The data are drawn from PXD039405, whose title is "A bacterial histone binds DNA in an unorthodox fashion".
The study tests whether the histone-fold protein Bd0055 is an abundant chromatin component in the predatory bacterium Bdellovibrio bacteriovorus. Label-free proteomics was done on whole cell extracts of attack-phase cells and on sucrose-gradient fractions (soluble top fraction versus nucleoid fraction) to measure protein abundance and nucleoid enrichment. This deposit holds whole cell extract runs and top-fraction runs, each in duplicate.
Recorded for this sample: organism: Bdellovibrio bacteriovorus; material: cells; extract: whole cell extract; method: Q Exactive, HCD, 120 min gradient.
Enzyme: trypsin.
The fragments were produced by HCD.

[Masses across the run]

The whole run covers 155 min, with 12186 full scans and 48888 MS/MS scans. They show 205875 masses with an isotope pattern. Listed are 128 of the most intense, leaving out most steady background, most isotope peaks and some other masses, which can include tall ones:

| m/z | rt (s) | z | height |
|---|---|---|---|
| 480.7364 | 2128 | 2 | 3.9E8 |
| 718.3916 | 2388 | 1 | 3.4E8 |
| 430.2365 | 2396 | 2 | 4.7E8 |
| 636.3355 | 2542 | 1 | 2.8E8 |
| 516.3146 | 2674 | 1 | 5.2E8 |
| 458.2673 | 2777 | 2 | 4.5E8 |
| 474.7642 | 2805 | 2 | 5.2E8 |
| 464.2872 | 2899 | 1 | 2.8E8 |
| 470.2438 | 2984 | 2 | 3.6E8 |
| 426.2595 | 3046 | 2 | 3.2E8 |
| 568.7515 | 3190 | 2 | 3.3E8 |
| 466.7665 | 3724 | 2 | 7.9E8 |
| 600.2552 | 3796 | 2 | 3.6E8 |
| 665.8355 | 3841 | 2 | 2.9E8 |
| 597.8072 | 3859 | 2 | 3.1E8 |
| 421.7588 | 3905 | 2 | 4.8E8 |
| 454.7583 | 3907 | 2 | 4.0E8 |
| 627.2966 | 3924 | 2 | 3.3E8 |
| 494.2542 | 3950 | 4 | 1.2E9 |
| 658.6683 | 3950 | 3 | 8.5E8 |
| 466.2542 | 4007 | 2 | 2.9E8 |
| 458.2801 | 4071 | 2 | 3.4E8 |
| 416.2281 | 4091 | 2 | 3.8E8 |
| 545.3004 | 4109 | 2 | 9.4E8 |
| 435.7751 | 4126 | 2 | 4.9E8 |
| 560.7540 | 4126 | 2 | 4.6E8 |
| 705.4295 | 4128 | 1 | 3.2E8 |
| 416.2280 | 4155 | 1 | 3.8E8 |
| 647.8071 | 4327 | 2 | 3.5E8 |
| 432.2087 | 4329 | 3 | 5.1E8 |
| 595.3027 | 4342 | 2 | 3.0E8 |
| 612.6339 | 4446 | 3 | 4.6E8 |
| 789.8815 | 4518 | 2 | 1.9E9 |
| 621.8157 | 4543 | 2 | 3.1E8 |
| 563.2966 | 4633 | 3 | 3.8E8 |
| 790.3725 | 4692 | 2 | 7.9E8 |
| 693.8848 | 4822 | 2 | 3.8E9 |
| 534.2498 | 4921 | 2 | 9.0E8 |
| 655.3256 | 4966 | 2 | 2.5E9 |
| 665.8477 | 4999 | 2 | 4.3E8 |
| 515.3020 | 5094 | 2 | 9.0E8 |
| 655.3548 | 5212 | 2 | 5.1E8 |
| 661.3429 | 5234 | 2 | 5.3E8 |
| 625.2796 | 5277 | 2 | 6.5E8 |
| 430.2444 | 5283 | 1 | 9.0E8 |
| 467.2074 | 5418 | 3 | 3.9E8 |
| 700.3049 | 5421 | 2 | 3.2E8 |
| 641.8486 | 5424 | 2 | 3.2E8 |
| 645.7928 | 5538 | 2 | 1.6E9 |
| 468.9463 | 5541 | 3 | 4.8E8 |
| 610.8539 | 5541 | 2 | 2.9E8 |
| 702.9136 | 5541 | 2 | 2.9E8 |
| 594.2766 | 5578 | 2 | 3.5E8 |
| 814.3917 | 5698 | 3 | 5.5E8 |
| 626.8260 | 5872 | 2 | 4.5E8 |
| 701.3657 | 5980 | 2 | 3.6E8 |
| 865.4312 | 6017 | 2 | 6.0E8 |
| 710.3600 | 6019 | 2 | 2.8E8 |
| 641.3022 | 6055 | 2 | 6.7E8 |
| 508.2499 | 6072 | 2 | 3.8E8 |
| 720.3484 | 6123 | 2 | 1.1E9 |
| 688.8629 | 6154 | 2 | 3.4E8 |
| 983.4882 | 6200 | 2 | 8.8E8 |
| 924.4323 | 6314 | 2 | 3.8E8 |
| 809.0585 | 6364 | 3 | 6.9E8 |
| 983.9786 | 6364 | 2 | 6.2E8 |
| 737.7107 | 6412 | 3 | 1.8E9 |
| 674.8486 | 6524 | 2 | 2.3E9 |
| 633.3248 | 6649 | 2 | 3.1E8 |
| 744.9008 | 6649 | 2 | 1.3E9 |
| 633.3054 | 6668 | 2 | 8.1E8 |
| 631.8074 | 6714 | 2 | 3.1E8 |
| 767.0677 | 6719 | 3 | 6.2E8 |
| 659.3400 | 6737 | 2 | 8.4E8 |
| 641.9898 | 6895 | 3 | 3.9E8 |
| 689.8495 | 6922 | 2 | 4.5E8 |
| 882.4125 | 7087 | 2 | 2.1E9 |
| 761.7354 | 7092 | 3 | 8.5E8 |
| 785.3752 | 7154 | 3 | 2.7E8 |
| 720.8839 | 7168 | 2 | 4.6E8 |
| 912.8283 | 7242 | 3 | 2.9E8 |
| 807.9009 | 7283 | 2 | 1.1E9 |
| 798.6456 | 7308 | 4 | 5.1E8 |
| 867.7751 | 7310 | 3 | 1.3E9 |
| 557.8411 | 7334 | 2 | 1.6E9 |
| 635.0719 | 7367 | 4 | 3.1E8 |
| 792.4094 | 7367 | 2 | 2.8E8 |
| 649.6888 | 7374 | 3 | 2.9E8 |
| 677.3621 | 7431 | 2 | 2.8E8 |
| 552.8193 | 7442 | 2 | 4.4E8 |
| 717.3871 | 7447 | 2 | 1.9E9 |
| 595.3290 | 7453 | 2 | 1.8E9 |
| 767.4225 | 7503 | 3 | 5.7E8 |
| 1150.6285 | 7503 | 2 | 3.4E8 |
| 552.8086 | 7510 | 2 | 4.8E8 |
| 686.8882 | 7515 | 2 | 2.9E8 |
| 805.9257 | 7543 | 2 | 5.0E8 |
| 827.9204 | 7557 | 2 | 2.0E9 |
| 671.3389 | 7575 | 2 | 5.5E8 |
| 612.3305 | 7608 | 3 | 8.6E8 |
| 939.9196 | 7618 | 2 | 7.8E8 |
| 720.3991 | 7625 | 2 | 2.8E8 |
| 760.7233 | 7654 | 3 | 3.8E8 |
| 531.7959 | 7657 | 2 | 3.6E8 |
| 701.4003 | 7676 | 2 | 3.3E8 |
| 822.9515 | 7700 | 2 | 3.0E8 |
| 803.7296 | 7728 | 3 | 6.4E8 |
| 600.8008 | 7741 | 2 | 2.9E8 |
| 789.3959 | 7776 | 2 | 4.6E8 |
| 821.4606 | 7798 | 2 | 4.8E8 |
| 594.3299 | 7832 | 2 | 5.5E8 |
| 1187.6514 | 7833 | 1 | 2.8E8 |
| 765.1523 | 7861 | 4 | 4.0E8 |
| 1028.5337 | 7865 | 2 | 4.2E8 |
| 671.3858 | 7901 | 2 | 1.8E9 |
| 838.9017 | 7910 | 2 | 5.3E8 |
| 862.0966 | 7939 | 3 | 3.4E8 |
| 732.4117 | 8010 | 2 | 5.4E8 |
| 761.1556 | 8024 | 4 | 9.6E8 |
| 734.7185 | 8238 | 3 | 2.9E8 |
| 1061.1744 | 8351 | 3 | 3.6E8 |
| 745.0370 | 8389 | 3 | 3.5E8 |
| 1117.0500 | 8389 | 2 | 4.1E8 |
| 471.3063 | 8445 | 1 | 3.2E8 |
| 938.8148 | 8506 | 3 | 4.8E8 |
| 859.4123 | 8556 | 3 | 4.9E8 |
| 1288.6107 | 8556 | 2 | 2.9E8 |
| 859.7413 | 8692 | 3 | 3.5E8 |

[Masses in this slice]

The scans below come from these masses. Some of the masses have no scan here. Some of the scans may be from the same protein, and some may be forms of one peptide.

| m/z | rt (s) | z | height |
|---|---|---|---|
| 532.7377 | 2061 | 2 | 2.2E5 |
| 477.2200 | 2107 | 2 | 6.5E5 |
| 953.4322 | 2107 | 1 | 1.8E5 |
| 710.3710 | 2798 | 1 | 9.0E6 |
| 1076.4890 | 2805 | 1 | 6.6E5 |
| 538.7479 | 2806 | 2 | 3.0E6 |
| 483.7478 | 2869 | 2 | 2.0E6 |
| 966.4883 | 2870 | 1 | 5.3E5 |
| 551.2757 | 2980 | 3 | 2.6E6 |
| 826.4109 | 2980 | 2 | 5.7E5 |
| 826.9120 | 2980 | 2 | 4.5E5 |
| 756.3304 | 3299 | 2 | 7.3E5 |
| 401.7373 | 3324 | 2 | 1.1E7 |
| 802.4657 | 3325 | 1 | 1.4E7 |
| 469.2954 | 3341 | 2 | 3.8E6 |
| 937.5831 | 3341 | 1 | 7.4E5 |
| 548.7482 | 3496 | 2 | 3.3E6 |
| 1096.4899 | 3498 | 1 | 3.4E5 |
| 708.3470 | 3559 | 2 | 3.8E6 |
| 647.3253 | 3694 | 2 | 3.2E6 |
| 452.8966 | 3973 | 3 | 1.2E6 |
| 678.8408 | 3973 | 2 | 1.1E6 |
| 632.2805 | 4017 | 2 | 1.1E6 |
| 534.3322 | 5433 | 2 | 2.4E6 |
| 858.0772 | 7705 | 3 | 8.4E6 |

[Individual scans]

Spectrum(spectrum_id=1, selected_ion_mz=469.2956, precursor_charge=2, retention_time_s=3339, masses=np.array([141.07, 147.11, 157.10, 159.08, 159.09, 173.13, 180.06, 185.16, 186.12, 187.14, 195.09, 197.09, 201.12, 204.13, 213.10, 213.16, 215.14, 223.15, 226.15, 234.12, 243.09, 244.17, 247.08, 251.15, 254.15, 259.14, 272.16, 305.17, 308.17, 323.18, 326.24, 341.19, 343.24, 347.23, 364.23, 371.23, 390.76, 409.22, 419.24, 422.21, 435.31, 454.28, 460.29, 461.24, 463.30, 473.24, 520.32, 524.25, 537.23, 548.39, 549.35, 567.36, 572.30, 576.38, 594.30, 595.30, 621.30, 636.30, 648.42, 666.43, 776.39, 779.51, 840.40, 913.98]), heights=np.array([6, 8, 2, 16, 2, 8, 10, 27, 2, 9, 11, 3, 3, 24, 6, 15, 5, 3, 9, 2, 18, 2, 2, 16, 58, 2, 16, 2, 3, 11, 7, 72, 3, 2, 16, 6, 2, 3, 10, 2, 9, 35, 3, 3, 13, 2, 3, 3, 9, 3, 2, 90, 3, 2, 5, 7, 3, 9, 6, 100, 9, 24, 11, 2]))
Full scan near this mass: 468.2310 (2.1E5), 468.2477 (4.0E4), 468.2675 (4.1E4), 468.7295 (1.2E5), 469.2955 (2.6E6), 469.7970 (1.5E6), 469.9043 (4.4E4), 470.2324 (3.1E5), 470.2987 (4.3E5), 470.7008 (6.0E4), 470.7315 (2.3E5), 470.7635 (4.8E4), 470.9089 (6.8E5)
Best match: GTIVLLHGK [almost certain]
Source protein: Probable hydrolytic enzyme (Bd0873, Q6MPI1)
Marked peaks: 141.07 b2-H2O+ | 147.11 y1+ | 159.08 b2+ | 185.16 int. IV-CO | 186.12 y2-H2O+ | 187.14 int. TI-CO | 195.09 int. HG | 204.13 y2+ | 213.16 int. IV | 215.14 int. TI | 223.15 int. LH-CO | 244.17 a3+ | 251.15 int. LH | 254.15 b3-H2O+ | 272.16 b3+ | 308.17 int. LHG | 323.18 y3-H2O+ | 326.24 int. IVL | 341.19 y3+ | 343.24 a4+ | 364.23 int. LLH | 371.23 b4+ | 454.28 y4+ | 460.29 prec-H2O++ | 463.30 int. VLLH | 567.36 y5+ | 666.43 y6+ | 779.51 y7+

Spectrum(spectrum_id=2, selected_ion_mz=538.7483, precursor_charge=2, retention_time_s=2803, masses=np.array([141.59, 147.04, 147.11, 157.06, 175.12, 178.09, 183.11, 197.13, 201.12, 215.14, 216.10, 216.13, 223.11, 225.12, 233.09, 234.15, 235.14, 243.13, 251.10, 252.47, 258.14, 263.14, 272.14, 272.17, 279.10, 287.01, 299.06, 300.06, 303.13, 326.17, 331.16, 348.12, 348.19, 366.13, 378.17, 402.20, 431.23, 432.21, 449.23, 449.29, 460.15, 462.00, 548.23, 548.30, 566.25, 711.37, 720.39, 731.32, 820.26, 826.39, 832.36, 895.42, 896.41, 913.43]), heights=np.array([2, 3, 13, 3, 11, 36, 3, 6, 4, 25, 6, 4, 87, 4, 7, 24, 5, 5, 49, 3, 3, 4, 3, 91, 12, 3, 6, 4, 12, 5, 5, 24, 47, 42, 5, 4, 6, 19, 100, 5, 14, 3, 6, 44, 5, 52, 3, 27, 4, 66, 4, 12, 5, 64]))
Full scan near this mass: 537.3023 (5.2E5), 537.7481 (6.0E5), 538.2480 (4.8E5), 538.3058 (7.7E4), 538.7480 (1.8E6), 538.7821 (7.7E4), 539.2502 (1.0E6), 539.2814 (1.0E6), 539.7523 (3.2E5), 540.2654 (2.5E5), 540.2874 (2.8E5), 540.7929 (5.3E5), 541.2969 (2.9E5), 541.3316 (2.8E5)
Best match: YSDYVTNSK [almost certain]
Source protein: Hypthetical protein (Bd2100, Q6MLB4)
Marked peaks: 147.11 y1+ | 183.11 int. VT-H2O | 201.12 int. VT | 216.10 int. TN | 216.13 y2-H2O+ | 223.11 a2+ | 225.12 y4++ | 233.09 b2-H2O+ | 234.15 y2+ | 235.14 int. YV-CO | 251.10 b2+ | 263.14 int. YV | 279.10 int. DY | 303.13 int. TNS | 331.16 y3-NH3+ | 348.12 b3-H2O+ | 348.19 y3+ | 366.13 b3+ | 378.17 int. DYV | 402.20 int. VTNS | 431.23 y4-H2O+ | 432.21 y4-NH3+ | 449.23 y4+ | 548.30 y5+ | 711.37 y6+ | 826.39 y7+ | 895.42 y8-H2O+ | 896.41 y8-NH3+ | 913.43 y8+

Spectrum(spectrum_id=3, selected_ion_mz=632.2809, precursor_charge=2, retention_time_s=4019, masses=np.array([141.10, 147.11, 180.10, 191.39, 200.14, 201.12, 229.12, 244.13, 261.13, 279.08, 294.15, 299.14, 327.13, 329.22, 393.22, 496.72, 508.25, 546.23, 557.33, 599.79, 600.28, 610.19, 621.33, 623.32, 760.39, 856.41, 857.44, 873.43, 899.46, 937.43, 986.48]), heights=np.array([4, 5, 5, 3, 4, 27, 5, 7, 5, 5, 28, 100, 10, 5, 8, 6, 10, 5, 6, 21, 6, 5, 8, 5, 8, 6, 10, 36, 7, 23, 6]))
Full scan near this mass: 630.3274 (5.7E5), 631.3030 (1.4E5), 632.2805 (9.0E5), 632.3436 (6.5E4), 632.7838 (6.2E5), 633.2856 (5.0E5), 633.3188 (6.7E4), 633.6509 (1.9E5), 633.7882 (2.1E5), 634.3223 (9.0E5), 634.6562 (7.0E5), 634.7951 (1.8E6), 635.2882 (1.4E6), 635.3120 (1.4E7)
Best match: YYNDSLDVM(ox)K [almost certain]
Source protein: Hypthetical protein (Bd2100, Q6MLB4)
Marked peaks: 147.11 y1+ | 201.12 int. SL | 229.12 int. LD | 294.15 y2+ | 299.14 a2+ | 327.13 b2+ | 329.22 y3-CH4SO+ | 393.22 y3+ | 508.25 y4+ | 600.28 prec-CH4SO++ | 621.33 y5+ | 873.43 y8-CH4SO+ | 937.43 y8+

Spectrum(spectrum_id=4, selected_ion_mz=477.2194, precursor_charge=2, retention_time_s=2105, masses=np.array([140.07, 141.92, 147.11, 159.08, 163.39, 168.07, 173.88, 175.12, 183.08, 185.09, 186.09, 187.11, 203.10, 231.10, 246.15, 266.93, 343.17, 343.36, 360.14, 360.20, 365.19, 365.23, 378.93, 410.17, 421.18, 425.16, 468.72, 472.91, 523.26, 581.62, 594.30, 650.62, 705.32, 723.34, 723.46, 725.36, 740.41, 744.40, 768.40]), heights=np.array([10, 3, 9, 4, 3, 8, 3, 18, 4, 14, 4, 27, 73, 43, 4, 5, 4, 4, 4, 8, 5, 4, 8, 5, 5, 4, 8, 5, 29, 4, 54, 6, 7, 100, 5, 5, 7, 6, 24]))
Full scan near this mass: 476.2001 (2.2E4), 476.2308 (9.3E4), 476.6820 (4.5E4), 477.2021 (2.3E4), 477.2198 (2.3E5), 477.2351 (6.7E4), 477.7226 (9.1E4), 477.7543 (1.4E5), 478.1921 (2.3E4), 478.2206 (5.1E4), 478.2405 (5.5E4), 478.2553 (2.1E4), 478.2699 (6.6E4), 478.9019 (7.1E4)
Best match: TEEAYNAR [almost certain]
Source protein: Hypthetical protein (Bd2100, Q6MLB4)
Marked peaks: 175.12 y1+ | 186.09 int. NA | 203.10 a2+ | 231.10 b2+ | 246.15 y2+ | 343.17 y3-NH3+ | 360.14 b3+ | 360.20 y3+ | 523.26 y4+ | 594.30 y5+ | 705.32 y6-H2O+ | 723.34 y6+

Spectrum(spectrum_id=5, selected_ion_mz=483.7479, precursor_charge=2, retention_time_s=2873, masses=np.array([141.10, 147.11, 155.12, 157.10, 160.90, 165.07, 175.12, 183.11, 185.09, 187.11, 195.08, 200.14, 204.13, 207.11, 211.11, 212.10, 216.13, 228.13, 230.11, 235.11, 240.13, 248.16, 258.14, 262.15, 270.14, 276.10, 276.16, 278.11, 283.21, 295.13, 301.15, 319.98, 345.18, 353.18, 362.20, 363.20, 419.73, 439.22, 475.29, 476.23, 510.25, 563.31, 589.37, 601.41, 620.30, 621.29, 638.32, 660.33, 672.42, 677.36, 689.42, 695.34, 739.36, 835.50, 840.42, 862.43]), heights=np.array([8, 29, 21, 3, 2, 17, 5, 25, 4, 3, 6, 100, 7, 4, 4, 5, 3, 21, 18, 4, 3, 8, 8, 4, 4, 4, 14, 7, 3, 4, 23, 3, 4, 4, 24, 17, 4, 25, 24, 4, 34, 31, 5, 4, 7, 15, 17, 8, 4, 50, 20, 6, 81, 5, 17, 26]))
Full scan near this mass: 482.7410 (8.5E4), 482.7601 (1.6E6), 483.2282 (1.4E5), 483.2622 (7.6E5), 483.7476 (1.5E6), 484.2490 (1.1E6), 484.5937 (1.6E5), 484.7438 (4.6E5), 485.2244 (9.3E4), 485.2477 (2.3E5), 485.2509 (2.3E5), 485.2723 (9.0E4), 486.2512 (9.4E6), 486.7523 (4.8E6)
Best match: NLTQAYEK [almost certain]
Source protein: Hypthetical protein (Bd2100, Q6MLB4)
Marked peaks: 147.11 y1+ | 200.14 a2+ | 207.11 int. AY-CO | 211.11 b2-NH3+ | 212.10 int. TQ-H2O | 228.13 b2+ | 230.11 int. TQ | 235.11 int. AY | 258.14 y2-H2O+ | 276.16 y2+ | 301.15 int. TQA | 439.22 y3+ | 510.25 y4+ | 620.30 y5-H2O+ | 621.29 y5-NH3+ | 638.32 y5+ | 739.36 y6+

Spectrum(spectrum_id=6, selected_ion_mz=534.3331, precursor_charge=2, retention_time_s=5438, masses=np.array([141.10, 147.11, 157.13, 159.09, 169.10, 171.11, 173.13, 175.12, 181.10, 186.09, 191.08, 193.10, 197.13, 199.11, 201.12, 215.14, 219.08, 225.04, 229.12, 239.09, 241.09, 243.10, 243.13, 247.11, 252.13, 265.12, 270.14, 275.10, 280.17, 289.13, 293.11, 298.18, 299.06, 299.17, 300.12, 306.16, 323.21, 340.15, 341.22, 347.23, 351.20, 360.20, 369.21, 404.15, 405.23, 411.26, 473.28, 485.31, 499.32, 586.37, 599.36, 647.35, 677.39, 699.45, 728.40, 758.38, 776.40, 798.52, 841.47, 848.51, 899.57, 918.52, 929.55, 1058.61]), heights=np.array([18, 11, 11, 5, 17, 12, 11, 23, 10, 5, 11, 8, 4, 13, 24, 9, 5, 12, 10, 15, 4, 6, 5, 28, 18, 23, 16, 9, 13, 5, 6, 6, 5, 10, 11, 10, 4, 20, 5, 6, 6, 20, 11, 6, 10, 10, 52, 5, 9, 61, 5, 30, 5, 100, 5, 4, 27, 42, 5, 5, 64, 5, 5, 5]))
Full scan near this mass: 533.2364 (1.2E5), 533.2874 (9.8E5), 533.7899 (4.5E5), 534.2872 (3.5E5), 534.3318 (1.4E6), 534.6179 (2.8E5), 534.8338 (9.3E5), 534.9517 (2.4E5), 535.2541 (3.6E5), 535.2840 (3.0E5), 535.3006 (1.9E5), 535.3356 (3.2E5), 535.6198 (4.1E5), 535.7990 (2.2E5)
Best match: APTVLIIGQR [almost certain]
Source protein: Probable hydrolytic enzyme (Bd0873, Q6MPI1)
Marked peaks: 141.10 a2+ | 169.10 b2+ | 171.11 int. IG | 173.13 int. TV-CO | 175.12 y1+ | 181.10 int. PT-H2O | 186.09 int. GQ | 199.11 int. PT | 201.12 int. TV | 252.13 b3-H2O+ | 270.14 b3+ | 280.17 int. PTV-H2O | 298.18 int. PTV | 299.17 int. IGQ | 341.22 a4+ | 351.20 b4-H2O+ | 360.20 y3+ | 369.21 b4+ | 411.26 int. PTVL | 473.28 y4+ | 586.37 y5+ | 699.45 y6+ | 798.52 y7+ | 899.57 y8+

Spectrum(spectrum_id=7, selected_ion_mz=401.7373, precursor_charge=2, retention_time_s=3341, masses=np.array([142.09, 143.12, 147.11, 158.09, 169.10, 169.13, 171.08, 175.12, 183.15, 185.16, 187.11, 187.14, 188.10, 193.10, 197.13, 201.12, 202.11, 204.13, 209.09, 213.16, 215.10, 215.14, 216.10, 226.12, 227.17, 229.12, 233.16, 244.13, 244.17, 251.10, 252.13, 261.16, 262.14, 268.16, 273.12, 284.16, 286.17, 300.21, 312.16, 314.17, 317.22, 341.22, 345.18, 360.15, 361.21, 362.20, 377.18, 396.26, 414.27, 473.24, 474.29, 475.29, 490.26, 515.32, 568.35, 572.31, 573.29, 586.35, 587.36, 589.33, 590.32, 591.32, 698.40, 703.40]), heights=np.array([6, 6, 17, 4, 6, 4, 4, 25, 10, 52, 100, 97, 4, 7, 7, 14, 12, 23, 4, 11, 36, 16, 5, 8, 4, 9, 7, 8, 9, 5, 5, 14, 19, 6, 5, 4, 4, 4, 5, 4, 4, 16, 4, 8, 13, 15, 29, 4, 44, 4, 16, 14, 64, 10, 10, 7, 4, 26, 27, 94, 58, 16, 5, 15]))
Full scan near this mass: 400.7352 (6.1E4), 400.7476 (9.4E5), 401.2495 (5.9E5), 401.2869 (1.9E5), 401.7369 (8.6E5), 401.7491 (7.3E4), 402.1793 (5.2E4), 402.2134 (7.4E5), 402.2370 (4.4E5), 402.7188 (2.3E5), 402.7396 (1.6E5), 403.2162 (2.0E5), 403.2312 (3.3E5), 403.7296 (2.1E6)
Best match: VIDLTNK [almost certain]
Source protein: Hypthetical protein (Bd2100, Q6MLB4)
Marked peaks: 147.11 y1+ | 185.16 a2+ | 213.16 b2+ | 244.13 y2-NH3+ | 261.16 y2+ | 345.18 y3-NH3+ | 362.20 y3+ | 475.29 y4+ | 573.29 y5-NH3+ | 590.32 y5+ | 703.40 y6+
Probable co-eluting peptide: TLATPIGK, 2+, precursor 400.75. Ions: 204.13 y2+ | 215.14 b2+ | 286.17 b3+ | 317.22 y3+ | 414.27 y4+ | 515.32 y5+ | 586.35 y6+

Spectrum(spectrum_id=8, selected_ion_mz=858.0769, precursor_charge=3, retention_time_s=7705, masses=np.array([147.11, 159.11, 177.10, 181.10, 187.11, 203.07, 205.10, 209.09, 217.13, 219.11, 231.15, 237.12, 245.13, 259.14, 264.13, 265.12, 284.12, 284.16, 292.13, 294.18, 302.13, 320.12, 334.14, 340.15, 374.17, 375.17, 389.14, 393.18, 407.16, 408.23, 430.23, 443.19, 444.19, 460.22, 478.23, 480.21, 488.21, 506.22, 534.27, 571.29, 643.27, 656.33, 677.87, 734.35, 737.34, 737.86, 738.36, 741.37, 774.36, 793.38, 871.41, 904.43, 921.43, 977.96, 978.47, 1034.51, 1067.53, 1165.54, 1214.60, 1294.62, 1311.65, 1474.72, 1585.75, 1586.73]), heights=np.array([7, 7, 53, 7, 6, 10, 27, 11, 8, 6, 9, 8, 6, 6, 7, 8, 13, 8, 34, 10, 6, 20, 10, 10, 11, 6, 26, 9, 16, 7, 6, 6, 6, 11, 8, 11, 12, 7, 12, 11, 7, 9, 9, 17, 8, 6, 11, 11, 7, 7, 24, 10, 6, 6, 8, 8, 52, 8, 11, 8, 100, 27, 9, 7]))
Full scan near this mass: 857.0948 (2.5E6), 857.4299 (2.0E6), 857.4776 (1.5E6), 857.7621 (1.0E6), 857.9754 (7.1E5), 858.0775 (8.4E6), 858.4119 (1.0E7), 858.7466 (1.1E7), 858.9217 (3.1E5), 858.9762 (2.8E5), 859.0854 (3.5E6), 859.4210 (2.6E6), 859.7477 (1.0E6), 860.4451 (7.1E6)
Best match: GFDSVLSTYQYPFPVHYYNFK [almost certain]
Source protein: Probable hydrolytic enzyme (Bd0873, Q6MPI1)
Marked peaks: 147.11 y1+ | 159.11 int. SV-CO | 177.10 a2+ | 187.11 int. SV | 203.07 int. DS | 205.10 b2+ | 217.13 int. PF-CO | 237.12 int. TY-CO | 245.13 int. PF | 265.12 int. TY | 284.12 int. DSV-H2O | 292.13 a3+ | 294.18 y2+ | 302.13 int. DSV | 320.12 b3+ | 375.17 int. TYQ-H2O | 389.14 b4-H2O+ | 393.18 int. TYQ | 407.16 b4+ | 478.23 a5+ | 480.21 int. STYQ | 488.21 b5-H2O+ | 506.22 b5+ | 534.27 y8++ | 571.29 y4+ | 656.33 y10++ | 734.35 y5+ | 737.86 y11++ | 738.36 y11++ isotope | 741.37 int. PFPVHY | 774.36 int. PVHYYN | 793.38 y12-NH3++ | 871.41 y6+ | 1067.53 y8+ | 1214.60 y9+ | 1294.62 y10-NH3+ | 1311.65 y10+ | 1474.72 y11+ | 1585.75 y12-NH3+

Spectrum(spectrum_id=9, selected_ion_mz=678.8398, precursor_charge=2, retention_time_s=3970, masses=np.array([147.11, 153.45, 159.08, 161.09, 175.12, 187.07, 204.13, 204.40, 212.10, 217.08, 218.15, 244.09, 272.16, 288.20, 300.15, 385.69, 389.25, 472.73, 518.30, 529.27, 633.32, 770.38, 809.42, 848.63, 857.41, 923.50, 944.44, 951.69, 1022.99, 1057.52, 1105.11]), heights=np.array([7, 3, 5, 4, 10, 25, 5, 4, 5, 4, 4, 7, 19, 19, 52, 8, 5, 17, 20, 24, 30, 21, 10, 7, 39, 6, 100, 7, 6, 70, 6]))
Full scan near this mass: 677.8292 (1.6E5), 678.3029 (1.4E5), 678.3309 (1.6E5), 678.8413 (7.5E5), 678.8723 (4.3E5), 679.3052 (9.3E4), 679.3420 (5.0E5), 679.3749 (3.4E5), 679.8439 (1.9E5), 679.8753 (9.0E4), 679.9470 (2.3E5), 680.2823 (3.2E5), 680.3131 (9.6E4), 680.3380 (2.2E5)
Best match: DAILSSHDETLR [almost certain]
Source protein: Hypthetical protein (Bd2100, Q6MLB4)
Marked peaks: 159.08 a2+ | 175.12 y1+ | 187.07 b2+ | 272.16 a3+ | 288.20 y2+ | 300.15 b3+ | 385.69 y6++ | 389.25 y3+ | 472.73 y8++ | 518.30 y4+ | 529.27 y9++ | 633.32 y5+ | 770.38 y6+ | 857.41 y7+ | 944.44 y8+ | 1057.52 y9+

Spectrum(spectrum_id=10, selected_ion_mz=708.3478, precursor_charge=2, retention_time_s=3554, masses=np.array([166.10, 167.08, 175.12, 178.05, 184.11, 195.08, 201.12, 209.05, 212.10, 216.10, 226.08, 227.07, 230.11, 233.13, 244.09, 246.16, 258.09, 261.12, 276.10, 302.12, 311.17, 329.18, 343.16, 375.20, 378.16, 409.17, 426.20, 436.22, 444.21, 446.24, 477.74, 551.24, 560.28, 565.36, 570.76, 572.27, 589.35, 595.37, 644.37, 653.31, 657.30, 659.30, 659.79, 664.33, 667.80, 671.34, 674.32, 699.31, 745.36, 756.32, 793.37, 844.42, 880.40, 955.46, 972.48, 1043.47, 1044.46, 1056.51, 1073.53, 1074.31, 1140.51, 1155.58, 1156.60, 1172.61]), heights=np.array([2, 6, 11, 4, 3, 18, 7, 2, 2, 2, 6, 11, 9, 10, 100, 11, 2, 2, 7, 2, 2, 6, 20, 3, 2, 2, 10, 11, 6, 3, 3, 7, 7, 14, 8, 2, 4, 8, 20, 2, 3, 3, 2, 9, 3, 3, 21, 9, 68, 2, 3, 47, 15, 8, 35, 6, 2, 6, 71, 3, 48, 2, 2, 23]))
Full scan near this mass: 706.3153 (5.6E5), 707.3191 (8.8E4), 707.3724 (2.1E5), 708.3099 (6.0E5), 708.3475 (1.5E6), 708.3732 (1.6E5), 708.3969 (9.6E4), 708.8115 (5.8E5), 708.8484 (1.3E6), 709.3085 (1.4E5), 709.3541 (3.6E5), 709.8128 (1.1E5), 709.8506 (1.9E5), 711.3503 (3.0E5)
Best match: DQVTQVANNAEAR [almost certain]
Source protein: Hypthetical protein (Bd2100, Q6MLB4)
Marked peaks: 175.12 y1+ | 201.12 int. VT | 212.10 int. TQ-H2O | 216.10 a2+ | 226.08 b2-H2O+ | 227.07 b2-NH3+ | 230.11 int. TQ | 244.09 b2+ | 246.16 y2+ | 311.17 int. QVT-H2O | 329.18 int. QVT | 343.16 b3+ | 375.20 y3+ | 426.20 b4-H2O+ | 444.21 b4+ | 446.24 y4+ | 477.74 y9-H2O++ | 560.28 y5+ | 572.27 b5+ | 657.30 y6-NH3+ | 671.34 b6+ | 674.32 y6+ | 745.36 y7+ | 844.42 y8+ | 955.46 y9-NH3+ | 972.48 y9+ | 1056.51 y10-NH3+ | 1073.53 y10+ | 1155.58 y11-NH3+ | 1172.61 y11+
Probable co-eluting peptide: QM(ox)PYSELDSSSR, 2+, precursor 708.31. Ions: 276.10 b2+ | 436.22 y4+ | 551.24 y5+ | 664.33 y6+ | 793.37 y7+ | 880.40 y8+ | 1043.47 y9+ | 1140.51 y10+

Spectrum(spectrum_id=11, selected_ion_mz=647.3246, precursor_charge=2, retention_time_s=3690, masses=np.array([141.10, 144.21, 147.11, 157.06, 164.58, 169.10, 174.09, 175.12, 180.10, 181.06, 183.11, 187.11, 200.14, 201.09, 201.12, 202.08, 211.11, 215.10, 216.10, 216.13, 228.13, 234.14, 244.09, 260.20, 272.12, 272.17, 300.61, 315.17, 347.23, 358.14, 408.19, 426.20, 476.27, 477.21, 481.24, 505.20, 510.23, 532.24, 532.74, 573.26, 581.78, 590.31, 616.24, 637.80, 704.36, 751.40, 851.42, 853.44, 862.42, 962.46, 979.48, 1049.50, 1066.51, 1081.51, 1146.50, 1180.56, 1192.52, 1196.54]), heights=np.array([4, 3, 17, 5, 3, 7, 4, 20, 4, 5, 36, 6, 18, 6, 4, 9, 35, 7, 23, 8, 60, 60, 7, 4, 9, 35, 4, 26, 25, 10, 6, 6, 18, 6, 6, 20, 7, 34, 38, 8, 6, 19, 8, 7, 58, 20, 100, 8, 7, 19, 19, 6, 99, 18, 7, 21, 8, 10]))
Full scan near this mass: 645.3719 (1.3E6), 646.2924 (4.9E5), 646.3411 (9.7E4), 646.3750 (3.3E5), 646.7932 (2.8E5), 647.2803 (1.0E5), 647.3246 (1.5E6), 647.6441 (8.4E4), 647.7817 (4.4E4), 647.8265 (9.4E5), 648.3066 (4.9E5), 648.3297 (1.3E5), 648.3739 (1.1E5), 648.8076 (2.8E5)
Best match: LNSQFNNEISK [almost certain]
Source protein: Hypthetical protein (Bd2100, Q6MLB4)
Marked peaks: 147.11 y1+ | 174.09 int. NS-CO | 183.11 int. IS-H2O | 200.14 a2+ | 201.12 int. IS | 202.08 int. NS | 211.11 b2-NH3+ | 216.10 int. SQ | 216.13 y2-H2O+ | 228.13 b2+ | 234.14 y2+ | 244.09 int. NE | 315.17 b3+ | 347.23 y3+ | 358.14 int. NNE | 426.20 b4-NH3+ | 476.27 y4+ | 477.21 int. NSQF | 481.24 y8-H2O++ | 505.20 int. FNNE | 573.26 b5-NH3+ | 581.78 y10-H2O++ | 590.31 y5+ | 704.36 y6+ | 851.42 y7+ | 962.46 y8-NH3+ | 979.48 y8+ | 1049.50 y9-NH3+ | 1066.51 y9+ | 1180.56 y10+

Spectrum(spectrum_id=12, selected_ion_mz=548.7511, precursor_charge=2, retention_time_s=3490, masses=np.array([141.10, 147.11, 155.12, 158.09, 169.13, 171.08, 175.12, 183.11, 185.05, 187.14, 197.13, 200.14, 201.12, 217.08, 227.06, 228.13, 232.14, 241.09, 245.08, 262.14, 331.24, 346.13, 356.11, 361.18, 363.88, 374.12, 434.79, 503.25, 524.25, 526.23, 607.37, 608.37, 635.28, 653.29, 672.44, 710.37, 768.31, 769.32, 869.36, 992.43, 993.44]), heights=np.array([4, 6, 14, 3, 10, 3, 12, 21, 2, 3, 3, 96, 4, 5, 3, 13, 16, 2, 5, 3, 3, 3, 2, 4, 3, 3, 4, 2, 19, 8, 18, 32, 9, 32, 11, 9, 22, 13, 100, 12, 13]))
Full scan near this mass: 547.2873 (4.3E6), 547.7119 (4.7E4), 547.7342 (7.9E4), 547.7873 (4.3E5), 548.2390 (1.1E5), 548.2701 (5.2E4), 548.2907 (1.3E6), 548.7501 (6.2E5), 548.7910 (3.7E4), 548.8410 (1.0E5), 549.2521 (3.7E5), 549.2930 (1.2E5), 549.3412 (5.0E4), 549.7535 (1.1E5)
Best match: NITDEYEGR [almost certain]
Source protein: Hypthetical protein (Bd2100, Q6MLB4)
Marked peaks: 158.09 y1-NH3+ | 175.12 y1+ | 200.14 a2+ | 217.08 int. TD | 227.06 int. DE-H2O | 228.13 b2+ | 232.14 y2+ | 245.08 int. DE | 361.18 y3+ | 524.25 y4+ | 635.28 y5-H2O+ | 653.29 y5+ | 768.31 y6+ | 869.36 y7+

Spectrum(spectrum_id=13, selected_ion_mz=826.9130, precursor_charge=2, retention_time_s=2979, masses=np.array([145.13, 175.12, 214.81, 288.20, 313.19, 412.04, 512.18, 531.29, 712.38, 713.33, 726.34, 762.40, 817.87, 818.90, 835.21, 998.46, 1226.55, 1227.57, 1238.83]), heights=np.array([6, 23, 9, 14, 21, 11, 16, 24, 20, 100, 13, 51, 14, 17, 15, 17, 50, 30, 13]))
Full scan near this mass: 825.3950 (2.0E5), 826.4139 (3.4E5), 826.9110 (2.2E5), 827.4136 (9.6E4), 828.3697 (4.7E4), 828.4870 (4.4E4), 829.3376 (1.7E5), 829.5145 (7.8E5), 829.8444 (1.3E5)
Best match: IAQLNNSHQDQLDR as its M+1 isotope [highly likely]
Source protein: Hypthetical protein (Bd2100, Q6MLB4)
Marked peaks: 175.12 y1+ | 313.19 b3+ | 531.29 y4+ | 998.46 y8+ | 1226.55 y10+

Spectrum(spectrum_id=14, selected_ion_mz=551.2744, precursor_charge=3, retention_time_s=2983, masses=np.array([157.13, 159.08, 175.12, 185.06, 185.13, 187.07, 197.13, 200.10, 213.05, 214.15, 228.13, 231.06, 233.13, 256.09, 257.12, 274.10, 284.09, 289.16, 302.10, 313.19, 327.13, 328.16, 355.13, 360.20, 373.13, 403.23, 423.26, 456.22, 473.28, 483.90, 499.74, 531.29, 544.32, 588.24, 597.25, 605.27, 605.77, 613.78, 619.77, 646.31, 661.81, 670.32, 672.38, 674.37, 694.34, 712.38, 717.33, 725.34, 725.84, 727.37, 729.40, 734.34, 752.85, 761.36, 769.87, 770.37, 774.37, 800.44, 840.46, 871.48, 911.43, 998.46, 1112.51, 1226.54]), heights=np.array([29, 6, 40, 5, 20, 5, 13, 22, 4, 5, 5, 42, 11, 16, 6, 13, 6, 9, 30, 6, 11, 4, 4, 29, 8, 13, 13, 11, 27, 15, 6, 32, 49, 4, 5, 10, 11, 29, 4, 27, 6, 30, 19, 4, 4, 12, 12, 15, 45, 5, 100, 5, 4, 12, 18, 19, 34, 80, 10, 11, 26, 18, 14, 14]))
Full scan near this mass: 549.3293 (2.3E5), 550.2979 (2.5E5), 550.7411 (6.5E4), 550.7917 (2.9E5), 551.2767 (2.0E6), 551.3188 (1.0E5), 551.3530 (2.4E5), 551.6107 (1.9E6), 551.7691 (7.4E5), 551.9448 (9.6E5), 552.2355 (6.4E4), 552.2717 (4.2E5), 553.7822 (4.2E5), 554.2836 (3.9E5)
Best match: IAQLNNSHQDQLDR [almost certain]
Source protein: Hypthetical protein (Bd2100, Q6MLB4)
Marked peaks: 157.13 a2+ | 175.12 y1+ | 185.13 b2+ | 200.10 int. AQ | 228.13 int. LN | 313.19 b3+ | 403.23 y3+ | 456.22 y7++ | 499.74 y8++ | 531.29 y4+ | 605.27 y10-NH3++ | 605.77 y10-NH3++ isotope | 613.78 y10++ | 646.31 y5+ | 661.81 y11-NH3++ | 670.32 y11++ | 725.34 y12-H2O++ | 725.84 y12-NH3++ | 734.34 y12++ | 761.36 y13-NH3++ | 769.87 y13++ | 770.37 y13++ isotope | 774.37 y6+ | 911.43 y7+ | 998.46 y8+ | 1112.51 y9+ | 1226.54 y10+

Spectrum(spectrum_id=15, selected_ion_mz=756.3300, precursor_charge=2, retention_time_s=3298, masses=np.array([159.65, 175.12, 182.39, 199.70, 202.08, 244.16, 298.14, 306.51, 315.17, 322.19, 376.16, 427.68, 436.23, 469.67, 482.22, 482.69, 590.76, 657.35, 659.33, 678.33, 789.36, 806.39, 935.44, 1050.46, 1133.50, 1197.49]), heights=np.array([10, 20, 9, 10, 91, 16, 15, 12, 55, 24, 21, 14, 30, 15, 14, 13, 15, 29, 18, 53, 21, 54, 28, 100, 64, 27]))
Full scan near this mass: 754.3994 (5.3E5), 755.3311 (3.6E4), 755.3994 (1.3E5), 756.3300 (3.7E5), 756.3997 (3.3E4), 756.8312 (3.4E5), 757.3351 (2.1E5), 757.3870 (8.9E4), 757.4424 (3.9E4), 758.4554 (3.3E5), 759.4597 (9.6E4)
Best match: SNLM(ox)DEQNQNFR [almost certain]
Source protein: Hypthetical protein (Bd2100, Q6MLB4)
Marked peaks: 175.12 y1+ | 202.08 b2+ | 298.14 b3-NH3+ | 315.17 b3+ | 322.19 y2+ | 376.16 int. LM(ox)D | 436.23 y3+ | 678.33 y5+ | 789.36 y6-NH3+ | 806.39 y6+ | 935.44 y7+ | 1050.46 y8+ | 1133.50 y9-CH4SO+ | 1197.49 y9+

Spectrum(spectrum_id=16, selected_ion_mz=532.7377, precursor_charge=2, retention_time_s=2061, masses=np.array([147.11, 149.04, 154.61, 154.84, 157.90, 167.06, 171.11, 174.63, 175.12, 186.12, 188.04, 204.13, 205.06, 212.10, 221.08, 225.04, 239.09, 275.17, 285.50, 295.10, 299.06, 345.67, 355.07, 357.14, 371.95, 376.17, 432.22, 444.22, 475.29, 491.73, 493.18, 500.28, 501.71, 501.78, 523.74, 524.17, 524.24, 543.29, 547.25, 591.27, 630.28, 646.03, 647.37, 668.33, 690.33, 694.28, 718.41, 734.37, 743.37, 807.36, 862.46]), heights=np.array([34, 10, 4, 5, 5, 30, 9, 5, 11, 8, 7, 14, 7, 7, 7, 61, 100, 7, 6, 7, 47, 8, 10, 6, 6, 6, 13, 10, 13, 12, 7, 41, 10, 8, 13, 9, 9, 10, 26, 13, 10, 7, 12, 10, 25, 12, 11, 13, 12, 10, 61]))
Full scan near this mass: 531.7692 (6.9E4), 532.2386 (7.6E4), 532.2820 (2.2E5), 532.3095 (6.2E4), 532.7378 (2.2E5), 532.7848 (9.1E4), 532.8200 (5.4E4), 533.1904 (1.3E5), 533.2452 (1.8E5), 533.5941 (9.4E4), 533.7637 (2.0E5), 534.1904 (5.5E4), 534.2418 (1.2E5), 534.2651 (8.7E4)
Best match: QEIM(ox)DQER [highly likely]
Source protein: Hypthetical protein (Bd2100, Q6MLB4)
Marked peaks: 175.12 y1+ | 432.22 y3+ | 523.74 prec-H2O++ | 547.25 y4+ | 630.28 y5-CH4SO+ | 694.28 y5+ | 743.37 y6-CH4SO+ | 807.36 y6+

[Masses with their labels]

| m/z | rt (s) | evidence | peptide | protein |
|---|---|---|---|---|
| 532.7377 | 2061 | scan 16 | QEIM(ox)DQER | Hypthetical protein (Q6MLB4) |
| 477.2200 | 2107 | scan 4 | TEEAYNAR | Hypthetical protein (Q6MLB4) |
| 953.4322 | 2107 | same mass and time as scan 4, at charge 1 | TEEAYNAR | Hypthetical protein (Q6MLB4) |
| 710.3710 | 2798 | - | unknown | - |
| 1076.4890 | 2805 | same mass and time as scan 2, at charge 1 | YSDYVTNSK | Hypthetical protein (Q6MLB4) |
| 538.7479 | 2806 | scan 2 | YSDYVTNSK | Hypthetical protein (Q6MLB4) |
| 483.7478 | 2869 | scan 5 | NLTQAYEK | Hypthetical protein (Q6MLB4) |
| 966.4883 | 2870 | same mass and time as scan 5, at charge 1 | NLTQAYEK | Hypthetical protein (Q6MLB4) |
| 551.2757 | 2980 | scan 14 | IAQLNNSHQDQLDR | Hypthetical protein (Q6MLB4) |
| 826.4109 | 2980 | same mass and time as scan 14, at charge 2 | IAQLNNSHQDQLDR | Hypthetical protein (Q6MLB4) |
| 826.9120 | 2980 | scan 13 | IAQLNNSHQDQLDR as its M+1 isotope | Hypthetical protein (Q6MLB4) |
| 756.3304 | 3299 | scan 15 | SNLM(ox)DEQNQNFR | Hypthetical protein (Q6MLB4) |
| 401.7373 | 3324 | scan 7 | VIDLTNK | Hypthetical protein (Q6MLB4) |
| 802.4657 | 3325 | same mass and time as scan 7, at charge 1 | VIDLTNK | Hypthetical protein (Q6MLB4) |
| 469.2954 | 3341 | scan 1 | GTIVLLHGK | Probable hydrolytic enzyme (Q6MPI1) |
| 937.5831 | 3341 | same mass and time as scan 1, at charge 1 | GTIVLLHGK | Probable hydrolytic enzyme (Q6MPI1) |
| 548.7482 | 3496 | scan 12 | NITDEYEGR | Hypthetical protein (Q6MLB4) |
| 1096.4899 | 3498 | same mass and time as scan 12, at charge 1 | NITDEYEGR | Hypthetical protein (Q6MLB4) |
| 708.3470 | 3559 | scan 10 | DQVTQVANNAEAR | Hypthetical protein (Q6MLB4) |
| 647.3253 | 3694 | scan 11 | LNSQFNNEISK | Hypthetical protein (Q6MLB4) |
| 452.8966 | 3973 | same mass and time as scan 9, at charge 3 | DAILSSHDETLR | Hypthetical protein (Q6MLB4) |
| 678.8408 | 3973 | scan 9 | DAILSSHDETLR | Hypthetical protein (Q6MLB4) |
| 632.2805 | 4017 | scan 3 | YYNDSLDVM(ox)K | Hypthetical protein (Q6MLB4) |
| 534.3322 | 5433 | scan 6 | APTVLIIGQR | Probable hydrolytic enzyme (Q6MPI1) |
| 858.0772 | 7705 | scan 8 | GFDSVLSTYQYPFPVHYYNFK | Probable hydrolytic enzyme (Q6MPI1) |

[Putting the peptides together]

- Scans 1, 6 and 8: 3 peptides of Probable hydrolytic enzyme (Bd0873, Q6MPI1). These scans cover residues 32-52, 74-82 and 265-274 of its 337 residues.
- Scans 2, 3, 4, 5, 7, 9, 10, 11, 12, 13, 14, 15 and 16: 12 peptides of Hypthetical protein (Bd2100, Q6MLB4). These scans cover residues 51-59, 97-104, 175-186, 221-229, 240-247, 262-273, 294-304, 315-322, 388-400, 404-410, 418-427 and 522-535 of its 558 residues.